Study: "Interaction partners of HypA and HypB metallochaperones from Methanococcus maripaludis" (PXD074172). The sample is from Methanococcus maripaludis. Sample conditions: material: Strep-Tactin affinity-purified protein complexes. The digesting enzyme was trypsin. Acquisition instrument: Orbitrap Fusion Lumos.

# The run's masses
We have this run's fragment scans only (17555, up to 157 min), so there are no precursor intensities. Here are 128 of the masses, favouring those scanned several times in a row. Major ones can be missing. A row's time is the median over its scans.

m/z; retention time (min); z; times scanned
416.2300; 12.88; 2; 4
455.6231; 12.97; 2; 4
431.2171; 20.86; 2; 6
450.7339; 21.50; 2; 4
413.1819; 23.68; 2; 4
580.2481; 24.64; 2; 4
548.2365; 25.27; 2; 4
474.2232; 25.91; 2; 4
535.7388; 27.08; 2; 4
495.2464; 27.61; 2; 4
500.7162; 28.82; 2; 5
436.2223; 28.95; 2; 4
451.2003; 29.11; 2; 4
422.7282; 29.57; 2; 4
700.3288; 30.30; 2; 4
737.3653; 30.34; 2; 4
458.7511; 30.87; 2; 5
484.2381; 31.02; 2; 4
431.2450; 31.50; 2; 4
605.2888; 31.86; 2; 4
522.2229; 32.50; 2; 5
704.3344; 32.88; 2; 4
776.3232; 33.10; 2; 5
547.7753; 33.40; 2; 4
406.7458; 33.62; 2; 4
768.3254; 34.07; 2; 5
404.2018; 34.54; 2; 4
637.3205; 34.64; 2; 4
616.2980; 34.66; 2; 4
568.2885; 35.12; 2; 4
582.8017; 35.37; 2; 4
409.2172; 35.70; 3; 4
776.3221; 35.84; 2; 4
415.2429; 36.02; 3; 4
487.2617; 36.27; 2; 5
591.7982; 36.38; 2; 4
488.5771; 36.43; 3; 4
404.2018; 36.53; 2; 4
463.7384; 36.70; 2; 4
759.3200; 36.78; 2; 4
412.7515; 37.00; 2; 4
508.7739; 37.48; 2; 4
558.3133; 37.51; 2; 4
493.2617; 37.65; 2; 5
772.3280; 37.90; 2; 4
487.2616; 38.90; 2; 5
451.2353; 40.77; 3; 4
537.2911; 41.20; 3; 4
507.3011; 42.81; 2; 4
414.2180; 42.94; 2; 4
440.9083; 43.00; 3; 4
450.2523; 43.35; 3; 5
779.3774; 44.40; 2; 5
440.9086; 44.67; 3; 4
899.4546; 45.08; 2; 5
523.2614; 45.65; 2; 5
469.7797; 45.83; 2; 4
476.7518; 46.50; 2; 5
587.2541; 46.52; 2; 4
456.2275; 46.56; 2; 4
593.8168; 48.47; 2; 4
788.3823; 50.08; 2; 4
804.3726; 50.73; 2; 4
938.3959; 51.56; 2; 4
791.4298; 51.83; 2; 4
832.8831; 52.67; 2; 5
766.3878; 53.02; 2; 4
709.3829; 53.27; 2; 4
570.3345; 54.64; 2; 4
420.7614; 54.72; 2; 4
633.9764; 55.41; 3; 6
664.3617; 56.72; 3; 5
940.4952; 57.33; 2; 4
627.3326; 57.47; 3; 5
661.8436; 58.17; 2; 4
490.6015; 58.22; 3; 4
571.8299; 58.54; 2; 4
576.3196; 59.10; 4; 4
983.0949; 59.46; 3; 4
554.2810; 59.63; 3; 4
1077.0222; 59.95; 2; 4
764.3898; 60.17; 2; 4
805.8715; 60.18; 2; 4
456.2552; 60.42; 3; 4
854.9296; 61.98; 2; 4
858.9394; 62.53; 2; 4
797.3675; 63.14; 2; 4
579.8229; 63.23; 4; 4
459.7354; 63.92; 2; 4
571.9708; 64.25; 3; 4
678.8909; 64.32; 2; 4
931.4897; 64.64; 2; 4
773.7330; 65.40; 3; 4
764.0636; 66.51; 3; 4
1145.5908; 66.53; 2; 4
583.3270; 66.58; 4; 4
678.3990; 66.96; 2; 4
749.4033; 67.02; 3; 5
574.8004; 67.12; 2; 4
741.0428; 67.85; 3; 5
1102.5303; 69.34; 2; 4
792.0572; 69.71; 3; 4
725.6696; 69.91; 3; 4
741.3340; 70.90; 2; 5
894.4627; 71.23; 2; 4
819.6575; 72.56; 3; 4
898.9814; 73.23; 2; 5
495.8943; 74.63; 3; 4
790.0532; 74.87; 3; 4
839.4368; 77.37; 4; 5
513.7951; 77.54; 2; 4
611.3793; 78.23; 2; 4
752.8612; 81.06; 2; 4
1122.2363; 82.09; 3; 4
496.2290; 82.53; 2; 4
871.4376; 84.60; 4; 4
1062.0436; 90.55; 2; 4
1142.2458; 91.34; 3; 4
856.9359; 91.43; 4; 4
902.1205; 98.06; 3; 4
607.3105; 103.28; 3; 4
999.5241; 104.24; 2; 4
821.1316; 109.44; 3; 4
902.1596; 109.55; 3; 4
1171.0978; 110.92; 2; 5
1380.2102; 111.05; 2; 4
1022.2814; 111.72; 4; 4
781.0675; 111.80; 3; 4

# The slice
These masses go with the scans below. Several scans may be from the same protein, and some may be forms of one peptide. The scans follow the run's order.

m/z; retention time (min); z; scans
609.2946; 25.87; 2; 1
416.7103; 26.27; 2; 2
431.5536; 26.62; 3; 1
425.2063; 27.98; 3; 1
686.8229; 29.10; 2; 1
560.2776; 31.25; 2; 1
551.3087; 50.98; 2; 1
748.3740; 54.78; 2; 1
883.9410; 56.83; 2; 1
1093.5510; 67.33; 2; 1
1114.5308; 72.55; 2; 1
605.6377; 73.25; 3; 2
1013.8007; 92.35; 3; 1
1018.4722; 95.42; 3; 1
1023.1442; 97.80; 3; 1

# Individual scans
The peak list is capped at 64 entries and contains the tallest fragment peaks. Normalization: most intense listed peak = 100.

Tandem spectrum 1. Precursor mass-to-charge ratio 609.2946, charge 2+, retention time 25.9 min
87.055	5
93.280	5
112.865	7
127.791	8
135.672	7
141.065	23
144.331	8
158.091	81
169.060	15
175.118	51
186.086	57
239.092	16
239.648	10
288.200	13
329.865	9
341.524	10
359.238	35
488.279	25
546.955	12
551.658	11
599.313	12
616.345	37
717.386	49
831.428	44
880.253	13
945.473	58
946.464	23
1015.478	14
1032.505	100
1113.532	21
Matched peaks: y1 +R = 175.118 | y2 +L = 288.200 | y3 +A = 359.238 | y4 +E = 488.279 | y5 +Q = 616.345 | y6 +T = 717.386 | y7 +N = 831.428 | y8 +N = 945.473 | y9 +S = 1032.505 | b2 +NA = 186.086 | y5-NH3 = 599.313 | y9-NH3 = 1015.478 | b2-NH3 = 169.060 | a1 = 87.055 | a2 = 158.091
First choice: NASNNTQEALR (99%)

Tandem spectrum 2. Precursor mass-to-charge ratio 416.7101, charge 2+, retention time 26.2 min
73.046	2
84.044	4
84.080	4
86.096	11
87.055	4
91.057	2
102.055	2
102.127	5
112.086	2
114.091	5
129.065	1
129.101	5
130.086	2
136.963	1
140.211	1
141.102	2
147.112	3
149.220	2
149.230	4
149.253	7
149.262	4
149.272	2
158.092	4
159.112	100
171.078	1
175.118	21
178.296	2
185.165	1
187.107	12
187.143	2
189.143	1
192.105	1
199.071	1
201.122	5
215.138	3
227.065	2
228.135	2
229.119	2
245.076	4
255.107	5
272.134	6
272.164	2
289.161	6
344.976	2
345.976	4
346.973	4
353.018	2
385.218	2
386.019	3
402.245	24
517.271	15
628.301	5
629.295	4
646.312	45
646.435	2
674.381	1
Matched peaks: y1 +R = 175.118 | y2 +N = 289.161 | y3 +I = 402.245 | y4 +D = 517.271 | y5 +E = 646.312 | b2 +SV = 187.107 | y1-NH3 = 158.092 | y2-NH3 = 272.134 | y3-NH3 = 385.218 | y5-H2O = 628.301 | a2 = 159.112 | int(VE-CO) = 201.122 | int(ED-H2O) = 227.065 | int(IN) = 228.135 | int(VE) = 229.119 | int(ED) = 245.076 | E-H2O immonium = 84.044 | L/I immonium = 86.096 | N immonium = 87.055 | E immonium = 102.055 | R-NH3 immonium = 112.086
First choice: SVEDINR (99%)

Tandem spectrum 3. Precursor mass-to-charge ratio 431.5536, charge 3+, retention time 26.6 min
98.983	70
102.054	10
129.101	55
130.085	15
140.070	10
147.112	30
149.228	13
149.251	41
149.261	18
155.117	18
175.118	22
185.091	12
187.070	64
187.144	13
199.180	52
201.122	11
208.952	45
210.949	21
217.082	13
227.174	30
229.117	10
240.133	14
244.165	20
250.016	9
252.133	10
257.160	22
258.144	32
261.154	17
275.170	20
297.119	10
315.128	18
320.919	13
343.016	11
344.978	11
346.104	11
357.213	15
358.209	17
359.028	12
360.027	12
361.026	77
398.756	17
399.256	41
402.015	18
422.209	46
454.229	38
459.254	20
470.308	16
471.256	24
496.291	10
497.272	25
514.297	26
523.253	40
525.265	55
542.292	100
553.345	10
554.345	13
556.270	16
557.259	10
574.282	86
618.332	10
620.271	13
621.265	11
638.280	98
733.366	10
Matched peaks: y1 +K = 147.112 | y2 +Q = 275.170 | y3 +M(ox) = 422.209 | y4 +T = 523.253 | y5 +D = 638.280 | b3 +KVE = 357.213 | b4 +N = 471.256 | b5 +A = 542.292 | y1-H2O = 129.101 | y1-NH3 = 130.085 | y2-H2O = 257.160 | y2-NH3 = 258.144 | y3-CH4SO = 358.209 | y4-CH4SO = 459.254 | y5-CH4SO = 574.282 | y5-H2O = 620.271 | b4-NH3 = 454.229 | b5-NH3 = 525.265 | a5 = 514.297 | int(ENA-H2O) = 297.119 | int(ENA) = 315.128 | E immonium = 102.054
First choice: KVENAIDTM(ox)QK (99%)

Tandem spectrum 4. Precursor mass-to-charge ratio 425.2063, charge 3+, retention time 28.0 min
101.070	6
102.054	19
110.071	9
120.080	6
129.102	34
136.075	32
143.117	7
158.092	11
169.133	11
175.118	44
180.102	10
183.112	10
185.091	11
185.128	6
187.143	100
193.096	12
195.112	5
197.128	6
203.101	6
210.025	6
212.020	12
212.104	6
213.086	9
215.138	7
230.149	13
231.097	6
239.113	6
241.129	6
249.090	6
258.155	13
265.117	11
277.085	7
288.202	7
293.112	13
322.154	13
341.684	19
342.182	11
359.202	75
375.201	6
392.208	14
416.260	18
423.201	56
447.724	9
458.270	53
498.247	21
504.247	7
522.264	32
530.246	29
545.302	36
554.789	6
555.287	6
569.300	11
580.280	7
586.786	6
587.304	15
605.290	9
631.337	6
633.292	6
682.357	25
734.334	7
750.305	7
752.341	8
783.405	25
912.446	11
Matched peaks: y1 +R = 175.118 | y2 +M(ox) = 322.154 | y3 +T = 423.201 | y3++ = 212.104 | y9++ = 586.786 | b2 +TK = 230.149 | b6 = 752.341 | y1-NH3 = 158.092 | y2-CH4SO = 258.155 | y3-CH4SO = 359.202 | y3-H2O++ = 203.101 | y4-CH4SO = 458.270 | b3-H2O = 375.201 | b4-H2O = 504.247 | b5-H2O = 605.290 | b6-H2O = 734.334 | E immonium = 102.054 | Y immonium = 136.075
First choice: TKYETEVTM(ox)R (99%)
Probably co-isolated: TLM(ox)ETHEQIR, charge 3, m/z 425.21; its peaks: b2 = 215.138 | y2 = 288.202 | y3 = 416.260 | y4 = 545.302 | y5 = 682.357 | y6 = 783.405 | y7 = 912.446

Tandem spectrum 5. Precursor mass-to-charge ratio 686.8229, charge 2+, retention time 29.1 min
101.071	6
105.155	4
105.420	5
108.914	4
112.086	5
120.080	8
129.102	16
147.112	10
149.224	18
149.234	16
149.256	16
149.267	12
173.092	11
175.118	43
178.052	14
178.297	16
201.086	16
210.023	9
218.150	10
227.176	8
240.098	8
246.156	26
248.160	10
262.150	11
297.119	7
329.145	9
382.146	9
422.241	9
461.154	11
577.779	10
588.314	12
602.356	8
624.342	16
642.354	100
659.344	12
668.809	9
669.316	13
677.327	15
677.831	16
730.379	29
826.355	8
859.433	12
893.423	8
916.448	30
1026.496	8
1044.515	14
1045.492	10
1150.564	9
Matched peaks: y1 +R = 175.118 | y2 +A = 246.156 | y5 +LND = 588.314 | y6 +A = 659.344 | y7 +A = 730.379 | y8 +E = 859.433 | y9 +G = 916.448 | y10 +Q = 1044.515 | b2 +AE = 201.086 | b3 +Q = 329.145 | y10-H2O = 1026.496 | y11-H2O++ = 577.779 | a2 = 173.092 | prec-H2O++ = 677.831 | Q immonium = 101.071 | R-NH3 immonium = 112.086
First choice: AEQQGEAALNDAR (99%)

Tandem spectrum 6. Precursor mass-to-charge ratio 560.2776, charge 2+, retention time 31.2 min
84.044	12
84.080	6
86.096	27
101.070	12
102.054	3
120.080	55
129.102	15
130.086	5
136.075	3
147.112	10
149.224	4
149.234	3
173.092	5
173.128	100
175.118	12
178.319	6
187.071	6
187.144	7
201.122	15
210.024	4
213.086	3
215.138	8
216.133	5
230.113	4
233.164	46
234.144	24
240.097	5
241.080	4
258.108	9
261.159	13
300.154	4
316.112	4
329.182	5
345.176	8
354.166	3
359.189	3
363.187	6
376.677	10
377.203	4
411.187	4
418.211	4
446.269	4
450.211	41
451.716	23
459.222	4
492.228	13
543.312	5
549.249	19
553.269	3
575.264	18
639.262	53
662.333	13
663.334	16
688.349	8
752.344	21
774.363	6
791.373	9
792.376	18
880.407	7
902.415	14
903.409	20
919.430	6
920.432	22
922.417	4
Matched peaks: y1 +K = 147.112 | y2 +S = 234.144 | y3 +E = 363.187 | y4 +E = 492.228 | y5 +G = 549.249 | y6 +L = 662.333 | y7 +E = 791.373 | y8 +Q = 919.430 | b2 +SI = 201.122 | b3 +Q = 329.182 | y1-H2O = 129.102 | y1-NH3 = 130.086 | y2-H2O = 216.133 | y3-H2O = 345.176 | a2 = 173.128 | int(ELG) = 300.154 | int(GEE) = 316.112 | E-H2O immonium = 84.044 | K-NH3 immonium = 84.080 | L/I immonium = 86.096 | Q immonium = 101.070 | E immonium = 102.054
First choice: SIQELGEESK (99%)

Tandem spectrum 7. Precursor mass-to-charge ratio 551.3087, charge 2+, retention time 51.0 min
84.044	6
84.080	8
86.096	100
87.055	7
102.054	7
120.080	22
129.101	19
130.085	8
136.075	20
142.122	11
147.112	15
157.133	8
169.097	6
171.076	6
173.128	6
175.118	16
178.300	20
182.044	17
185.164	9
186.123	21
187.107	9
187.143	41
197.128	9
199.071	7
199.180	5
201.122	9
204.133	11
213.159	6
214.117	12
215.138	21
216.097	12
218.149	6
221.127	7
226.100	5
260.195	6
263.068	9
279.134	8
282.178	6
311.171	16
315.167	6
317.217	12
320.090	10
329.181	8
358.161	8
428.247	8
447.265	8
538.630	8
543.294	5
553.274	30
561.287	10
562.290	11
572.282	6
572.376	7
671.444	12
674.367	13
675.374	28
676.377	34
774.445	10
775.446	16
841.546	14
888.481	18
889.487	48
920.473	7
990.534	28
Matched peaks: y1 +K = 147.112 | y2 +G = 204.133 | y3 +L = 317.217 | y5 +DE = 561.287 | y6 +I = 674.367 | b2 +IT = 215.138 | b3 +N = 329.181 | b4 +V = 428.247 | y1-H2O = 129.101 | y1-NH3 = 130.085 | y2-H2O = 186.123 | y2-NH3 = 187.107 | b2-H2O = 197.128 | b3-H2O = 311.171 | a2 = 187.143 | int(TNV) = 315.167 | int(IDE) = 358.161 | E-H2O immonium = 84.044 | K-NH3 immonium = 84.080 | L/I immonium = 86.096 | N immonium = 87.055 | E immonium = 102.054
First choice: ITNVIDELGK (99%)

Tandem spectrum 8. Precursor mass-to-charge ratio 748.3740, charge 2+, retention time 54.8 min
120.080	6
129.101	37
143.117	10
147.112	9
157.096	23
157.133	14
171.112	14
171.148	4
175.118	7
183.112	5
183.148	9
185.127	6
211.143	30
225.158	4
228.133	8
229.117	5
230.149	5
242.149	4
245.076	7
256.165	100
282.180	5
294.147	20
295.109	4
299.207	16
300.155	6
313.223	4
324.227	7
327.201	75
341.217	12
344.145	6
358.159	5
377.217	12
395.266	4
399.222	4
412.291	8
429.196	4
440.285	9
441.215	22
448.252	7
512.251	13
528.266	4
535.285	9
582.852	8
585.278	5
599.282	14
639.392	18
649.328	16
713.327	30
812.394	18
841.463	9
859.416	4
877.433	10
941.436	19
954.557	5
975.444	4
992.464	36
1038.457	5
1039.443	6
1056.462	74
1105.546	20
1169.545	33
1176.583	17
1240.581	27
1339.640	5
Matched peaks: y1 +K = 147.112 | y2 +M(ox) = 294.147 | y3 +F = 441.215 | y4 +A = 512.251 | y5 +S = 599.282 | y6 +N = 713.327 | y7 +V = 812.394 | y8 +E = 941.436 | y9 +D = 1056.462 | y10 +I = 1169.545 | y10++ = 585.278 | y11 +A = 1240.581 | y12 +V = 1339.640 | b2 +GV = 157.096 | b3 +V = 256.165 | b4 +A = 327.201 | b5 +I = 440.285 | y2-CH4SO = 230.149 | y3-CH4SO = 377.217 | y4-CH4SO = 448.252 | y5-CH4SO = 535.285 | y6-CH4SO = 649.328 | y8-CH4SO = 877.433 | y9-CH4SO = 992.464 | y9-H2O = 1038.457 | y9-NH3 = 1039.443 | y10-CH4SO = 1105.546 | y11-CH4SO = 1176.583 | a2 = 129.101 | a4 = 299.207 | a5 = 412.291 | int(VA-CO) = 143.117 | int(AI-CO) = 157.133 | int(VA) = 171.112 | int(AI) = 185.127 | int(ID) = 229.117 | int(DE) = 245.076 | int(FM(ox)) = 295.109 | int(AID) = 300.155 | int(DEV) = 344.145 | int(IDE) = 358.159 | int(VAID) = 399.222 | int(AIDE) = 429.196 | F immonium = 120.080
First choice: GVVAIDEVNSAFM(ox)K (99%)

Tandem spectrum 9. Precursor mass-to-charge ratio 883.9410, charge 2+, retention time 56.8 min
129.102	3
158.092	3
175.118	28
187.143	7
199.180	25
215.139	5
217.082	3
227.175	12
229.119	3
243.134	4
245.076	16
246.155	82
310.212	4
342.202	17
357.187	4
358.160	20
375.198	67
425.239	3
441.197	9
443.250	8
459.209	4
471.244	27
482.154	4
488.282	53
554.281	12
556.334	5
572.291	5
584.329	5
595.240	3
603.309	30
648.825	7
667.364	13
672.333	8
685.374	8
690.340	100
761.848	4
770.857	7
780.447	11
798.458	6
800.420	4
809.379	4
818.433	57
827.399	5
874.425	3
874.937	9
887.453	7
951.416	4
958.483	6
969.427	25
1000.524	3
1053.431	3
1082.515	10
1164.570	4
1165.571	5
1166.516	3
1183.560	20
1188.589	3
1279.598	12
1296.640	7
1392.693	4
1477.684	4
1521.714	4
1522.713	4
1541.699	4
Matched peaks: y1 +R = 175.118 | y2 +A = 246.155 | y3 +E = 375.198 | y4 +L = 488.282 | y5 +D = 603.309 | y6 +S = 690.340 | y7 +K = 818.433 | y8 +C(triox) = 969.427 | y9 +L = 1082.515 | y10 +T = 1183.560 | y11 +L = 1296.640 | y11++ = 648.825 | y13++ +DE = 770.857 | y14++ +L = 827.399 | b2 +IL = 227.175 | b3 +D = 342.202 | b4 +E = 471.244 | b5 +L = 584.329 | b6 +T = 685.374 | b7 +L = 798.458 | b10 +C(triox)KS = 1164.570 | b11 +D = 1279.598 | b12 +L = 1392.693 | y1-NH3 = 158.092 | y3-H2O = 357.187 | y6-H2O = 672.333 | y7-H2O = 800.420 | y8-H2O = 951.416 | y13-H2O = 1522.713 | y13-H2O++ = 761.848 | b6-H2O = 667.364 | b7-H2O = 780.447 | a2 = 199.180 | a4 = 443.250 | a5 = 556.334 | prec-H2O++ = 874.937 | int(LT-CO) = 187.143 | int(LT) = 215.139 | int(DE-CO) = 217.082 | int(LD) = 229.119 | int(EL) = 243.134 | int(DE) = 245.076 | int(LDE) = 358.160 | int(DELT) = 459.209 | int(C(triox)KSD) = 482.154 | b10 13C = 1165.571
First choice: ILDELTLC(triox)KSDLEAR (90%)

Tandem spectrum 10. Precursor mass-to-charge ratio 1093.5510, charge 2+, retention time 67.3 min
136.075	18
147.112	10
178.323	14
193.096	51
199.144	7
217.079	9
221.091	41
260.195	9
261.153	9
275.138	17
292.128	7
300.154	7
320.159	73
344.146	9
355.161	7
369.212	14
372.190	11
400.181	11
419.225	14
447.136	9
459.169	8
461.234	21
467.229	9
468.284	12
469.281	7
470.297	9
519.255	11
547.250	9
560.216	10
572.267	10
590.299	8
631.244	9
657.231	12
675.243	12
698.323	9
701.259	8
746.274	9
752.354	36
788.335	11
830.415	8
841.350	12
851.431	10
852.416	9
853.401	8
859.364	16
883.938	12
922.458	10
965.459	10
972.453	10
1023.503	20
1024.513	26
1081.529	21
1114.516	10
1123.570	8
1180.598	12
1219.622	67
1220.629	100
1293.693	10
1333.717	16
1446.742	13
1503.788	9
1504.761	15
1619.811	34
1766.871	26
Matched peaks: y1 +K = 147.112 | y2 +N = 261.153 | y4 +AE = 461.234 | y6 +YQ = 752.354 | y7 +V = 851.431 | y8 +A = 922.458 | y9 +T = 1023.503 | y11 +PV = 1219.622 | y13 +NL = 1446.742 | y14 +G = 1503.788 | b2 +GY = 221.091 | y3-H2O = 372.190 | y5-NH3 = 572.267 | a2 = 193.096 | int(PVTA) = 369.212 | Y immonium = 136.075 | y9 13C = 1024.513 | y11 13C = 1220.629
First choice: GYIAYNGNLPVTAVYQAENK isolated at M+1 (95%)

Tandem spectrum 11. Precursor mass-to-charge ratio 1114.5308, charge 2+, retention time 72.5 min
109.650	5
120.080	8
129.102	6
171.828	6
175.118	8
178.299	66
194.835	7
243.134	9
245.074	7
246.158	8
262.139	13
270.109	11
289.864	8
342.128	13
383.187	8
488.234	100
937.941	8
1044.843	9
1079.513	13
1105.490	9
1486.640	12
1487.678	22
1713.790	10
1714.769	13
Matched peaks: nothing assigned
First choice: unidentified

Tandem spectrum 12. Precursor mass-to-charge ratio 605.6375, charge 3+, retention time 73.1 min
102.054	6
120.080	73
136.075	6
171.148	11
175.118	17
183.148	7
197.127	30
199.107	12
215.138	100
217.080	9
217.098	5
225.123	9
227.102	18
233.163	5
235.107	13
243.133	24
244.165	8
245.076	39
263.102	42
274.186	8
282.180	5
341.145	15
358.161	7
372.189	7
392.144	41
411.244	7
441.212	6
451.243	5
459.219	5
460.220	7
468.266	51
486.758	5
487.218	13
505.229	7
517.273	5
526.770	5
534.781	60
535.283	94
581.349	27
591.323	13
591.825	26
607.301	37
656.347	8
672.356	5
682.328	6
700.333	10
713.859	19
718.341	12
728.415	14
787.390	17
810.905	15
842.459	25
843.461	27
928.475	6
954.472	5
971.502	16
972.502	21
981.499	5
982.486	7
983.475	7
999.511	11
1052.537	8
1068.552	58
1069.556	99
Matched peaks: y1 +R = 175.118 | y2 +V = 274.186 | y3 +H = 411.244 | y4 +G = 468.266 | y5 +I = 581.349 | y6 +F = 728.415 | y7 +N = 842.459 | y8 +E = 971.502 | y9 +P = 1068.552 | y9++ = 534.781 | y10++ +L = 591.323 | b2 +EL = 243.133 | b4 +FD = 505.229 | y4-NH3 = 451.243 | y8-NH3 = 954.472 | b2-H2O = 225.123 | b3-H2O = 372.189 | b4-H2O = 487.218 | a1 = 102.054 | a2 = 215.138 | int(PE-CO) = 199.107 | int(DE-CO) = 217.080 | int(PE) = 227.102 | int(FD-CO) = 235.107 | int(DE) = 245.076 | int(FD) = 263.102 | int(PEN) = 341.145 | int(DEL) = 358.161 | int(FDE) = 392.144 | F immonium = 120.080 | y7 13C = 843.461
First choice: ELFDELPENFIGHVR (99%)

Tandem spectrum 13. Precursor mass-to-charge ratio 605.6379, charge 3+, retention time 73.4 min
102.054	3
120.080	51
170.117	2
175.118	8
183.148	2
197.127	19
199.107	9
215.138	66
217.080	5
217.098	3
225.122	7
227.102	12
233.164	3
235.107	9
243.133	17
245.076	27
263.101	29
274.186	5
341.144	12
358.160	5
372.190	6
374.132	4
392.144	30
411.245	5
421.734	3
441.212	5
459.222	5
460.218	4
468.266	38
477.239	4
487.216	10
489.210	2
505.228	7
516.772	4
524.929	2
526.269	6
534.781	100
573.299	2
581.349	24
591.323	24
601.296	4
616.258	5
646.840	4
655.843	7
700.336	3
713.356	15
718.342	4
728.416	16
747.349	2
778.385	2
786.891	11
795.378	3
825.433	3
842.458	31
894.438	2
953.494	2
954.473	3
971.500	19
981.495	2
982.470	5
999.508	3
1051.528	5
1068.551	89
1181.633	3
Same precursor as scan 12 and at about the same time. Recurring here: scan 12's y4, y5, y6, y7, y8, y9, y9++ and y10++.
Matched peaks: y1 +R = 175.118 | y2 +V = 274.186 | y3 +H = 411.245 | y4 +G = 468.266 | y5 +I = 581.349 | y6 +F = 728.416 | y7 +N = 842.458 | y7++ = 421.734 | y8 +E = 971.500 | y9 +P = 1068.551 | y9++ = 534.781 | y10 +L = 1181.633 | y10++ = 591.323 | y11++ +E = 655.843 | y12++ +D = 713.356 | y13++ +F = 786.891 | y13+++ = 524.929 | b2 +EL = 243.133 | b4 +FD = 505.228 | b6 +EL = 747.349 | y7-NH3 = 825.433 | y8-H2O = 953.494 | y8-NH3 = 954.473 | y9-NH3 = 1051.528 | y9-NH3++ = 526.269 | y11-H2O++ = 646.840 | y13-NH3++ = 778.385 | b2-H2O = 225.122 | b3-H2O = 372.190 | b4-H2O = 487.216 | b5-H2O = 616.258 | a1 = 102.054 | a2 = 215.138 | int(PE-CO) = 199.107 | int(DE-CO) = 217.080 | int(PE) = 227.102 | int(FD-CO) = 235.107 | int(DE) = 245.076 | int(FD) = 263.101 | int(PEN) = 341.144 | int(DEL) = 358.160 | int(FDE-H2O) = 374.132 | int(FDE) = 392.144 | int(PENFI) = 601.296 | F immonium = 120.080
First choice: ELFDELPENFIGHVR (99%)

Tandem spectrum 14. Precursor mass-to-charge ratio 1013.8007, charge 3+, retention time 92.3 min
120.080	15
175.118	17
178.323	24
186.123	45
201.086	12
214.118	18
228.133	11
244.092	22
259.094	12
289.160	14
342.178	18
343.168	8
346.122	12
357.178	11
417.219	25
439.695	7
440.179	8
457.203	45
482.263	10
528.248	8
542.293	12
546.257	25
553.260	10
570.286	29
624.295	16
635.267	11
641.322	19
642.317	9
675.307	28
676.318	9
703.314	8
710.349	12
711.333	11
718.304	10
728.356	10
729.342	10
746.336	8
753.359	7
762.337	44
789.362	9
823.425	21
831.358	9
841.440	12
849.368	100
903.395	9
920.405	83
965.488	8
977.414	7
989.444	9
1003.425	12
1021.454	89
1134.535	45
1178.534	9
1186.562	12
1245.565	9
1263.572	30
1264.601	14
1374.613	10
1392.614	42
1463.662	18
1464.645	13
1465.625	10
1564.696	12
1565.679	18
Matched peaks: y1 +R = 175.118 | y2 +N = 289.160 | y3 +Q = 417.219 | y4 +E = 546.257 | y5 +E = 675.307 | y6 +S = 762.337 | y7 +S = 849.368 | y8 +A = 920.405 | y9 +T = 1021.454 | y10 +L = 1134.535 | y11 +E = 1263.572 | y12 +E = 1392.614 | y13 +A = 1463.662 | y14 +T = 1564.696 | b2 +NV = 214.118 | b3 +Q = 342.178 | b4 +D = 457.203 | b5 +I = 570.286 | b6 +A = 641.322 | b7 +S = 728.356 | b8 +I = 841.440 | b11 +SEE = 1186.562 | y4-H2O = 528.248 | y7-H2O = 831.358 | y9-H2O = 1003.425 | y11-H2O = 1245.565 | y12-H2O = 1374.613 | b4-NH3 = 440.179 | b5-NH3 = 553.260 | b6-NH3 = 624.295 | b7-H2O = 710.349 | b7-NH3 = 711.333 | b8-H2O = 823.425 | a2 = 186.123 | a5 = 542.293 | int(AE) = 201.086 | int(VQ) = 228.133 | int(QD) = 244.092 | int(EE) = 259.094 | int(SEE) = 346.122 | int(QDI) = 357.178 | F immonium = 120.080
First choice: NVQDIASISEEFAATAEELTASSEEQNR (99%)

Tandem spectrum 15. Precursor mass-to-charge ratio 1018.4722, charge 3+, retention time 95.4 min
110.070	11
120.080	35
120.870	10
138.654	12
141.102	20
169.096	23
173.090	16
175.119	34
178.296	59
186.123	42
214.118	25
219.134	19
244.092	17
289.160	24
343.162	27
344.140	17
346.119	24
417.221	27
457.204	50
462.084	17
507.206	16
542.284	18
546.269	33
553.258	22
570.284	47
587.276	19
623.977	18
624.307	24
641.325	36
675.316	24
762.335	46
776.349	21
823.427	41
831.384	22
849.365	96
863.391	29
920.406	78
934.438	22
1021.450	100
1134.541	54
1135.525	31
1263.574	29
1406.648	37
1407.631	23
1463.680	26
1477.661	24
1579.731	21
Against scan 14, this peptide measures about 14.01 Da heavier. Shared peaks include that scan's y4, y5, y6, y7, y8, y9, y10 and y11. Shifted by that mass: scan 14's y12 to 1406.648, y13 to 1477.661.
Matched peaks: y1 +R = 175.119 | y2 +N = 289.160 | y3 +Q = 417.221 | y4 +E = 546.269 | y5 +E = 675.316 | y6 +S = 762.335 | y7 +S = 849.365 | y8 +A = 920.406 | y9 +T = 1021.450 | y10 +L = 1134.541 | y11 +E = 1263.574 | y12 +E(me) = 1406.648 | y13 +A = 1477.661 | y17++ = 934.438 | b2 +NV = 214.118 | b4 +QD = 457.204 | b5 +I = 570.284 | b6 +A = 641.325 | b5-NH3 = 553.258 | b6-NH3 = 624.307 | b8-H2O = 823.427 | a2 = 186.123 | int(QD) = 244.092 | int(VQD) = 343.162 | F immonium = 120.080
First choice: NVQDIASISEEFAATAE(me)ELTASSEEQNR (85%) / something else (15%)

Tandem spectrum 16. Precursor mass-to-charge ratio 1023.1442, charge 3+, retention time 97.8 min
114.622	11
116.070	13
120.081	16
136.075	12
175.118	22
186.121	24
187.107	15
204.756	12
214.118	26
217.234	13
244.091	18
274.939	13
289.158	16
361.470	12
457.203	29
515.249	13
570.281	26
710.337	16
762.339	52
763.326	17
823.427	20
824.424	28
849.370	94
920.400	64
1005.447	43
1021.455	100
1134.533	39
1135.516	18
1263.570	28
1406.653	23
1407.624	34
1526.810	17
Matched peaks: y1 +R = 175.118 | y2 +N = 289.158 | y6 = 762.339 | y7 +S = 849.370 | y8 +A = 920.400 | y9 +T = 1021.455 | y10 +L = 1134.533 | y11 +E = 1263.570 | y12 +E(me) = 1406.653 | b2 +NV = 214.118 | b4 +QD = 457.203 | b5 +I = 570.281 | b7-H2O = 710.337 | b8-H2O = 823.427 | b8-NH3 = 824.424 | a2 = 186.121 | int(QD) = 244.091 | F immonium = 120.081
First choice: NVQDIASISE(me)EFAATAE(me)ELTASSEEQNR (15%) / NVQDIASISEE(me)FAATAE(me)ELTASSEEQNR (15%) / something else (70%)

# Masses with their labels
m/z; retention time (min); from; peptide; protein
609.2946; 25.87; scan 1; NASNNTQEALR; Methyl-accepting chemotaxis protein (A0A8T4CNE2)
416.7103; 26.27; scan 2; SVEDINR; Methyl-accepting chemotaxis protein (A0A8T4CNE2)
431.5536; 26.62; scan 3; KVENAIDTM(ox)QK; Methyl-accepting chemotaxis protein (A0A8T4CNE2)
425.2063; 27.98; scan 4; TKYETEVTM(ox)R; -
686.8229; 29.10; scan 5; AEQQGEAALNDAR; -
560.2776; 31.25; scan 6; SIQELGEESK; Methyl-accepting chemotaxis protein (A0A8T4CNE2)
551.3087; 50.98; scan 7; ITNVIDELGK; Methyl-accepting chemotaxis protein (A0A8T4CNE2)
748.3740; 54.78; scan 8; GVVAIDEVNSAFM(ox)K; Methyl-accepting chemotaxis protein (A0A8T4CNE2)
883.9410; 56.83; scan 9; ILDELTLC(triox)KSDLEAR; -
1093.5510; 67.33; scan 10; GYIAYNGNLPVTAVYQAENK isolated at M+1; a variant or close relative of Uncharacterized protein (Q6LYK0)
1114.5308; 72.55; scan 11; not assigned; -
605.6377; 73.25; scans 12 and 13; ELFDELPENFIGHVR; Uncharacterized protein (Q6LYK0)
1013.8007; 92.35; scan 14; NVQDIASISEEFAATAEELTASSEEQNR; Methyl-accepting chemotaxis protein (A0A8T4CNE2)
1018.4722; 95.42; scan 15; NVQDIASISEEFAATAE(me)ELTASSEEQNR; Methyl-accepting chemotaxis protein (A0A8T4CNE2)
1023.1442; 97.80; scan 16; NVQDIASISE(me)EFAATAE(me)ELTASSEEQNR (only a guess); Methyl-accepting chemotaxis protein (A0A8T4CNE2), if the peptide is right

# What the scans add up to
- Scans 1, 2, 3, 6, 7, 8, 14 and 15: 7 peptides of Methyl-accepting chemotaxis protein (HNP85_001835, A0A8T4CNE2). These scans cover residues 514-544, 598-604, 630-643 and 664-702 of its 731 residues. Scan 16 may belong here too.
- Scans 10, 12 and 13: 2 peptides of Uncharacterized protein (MMP0991, Q6LYK0) or of its close relatives.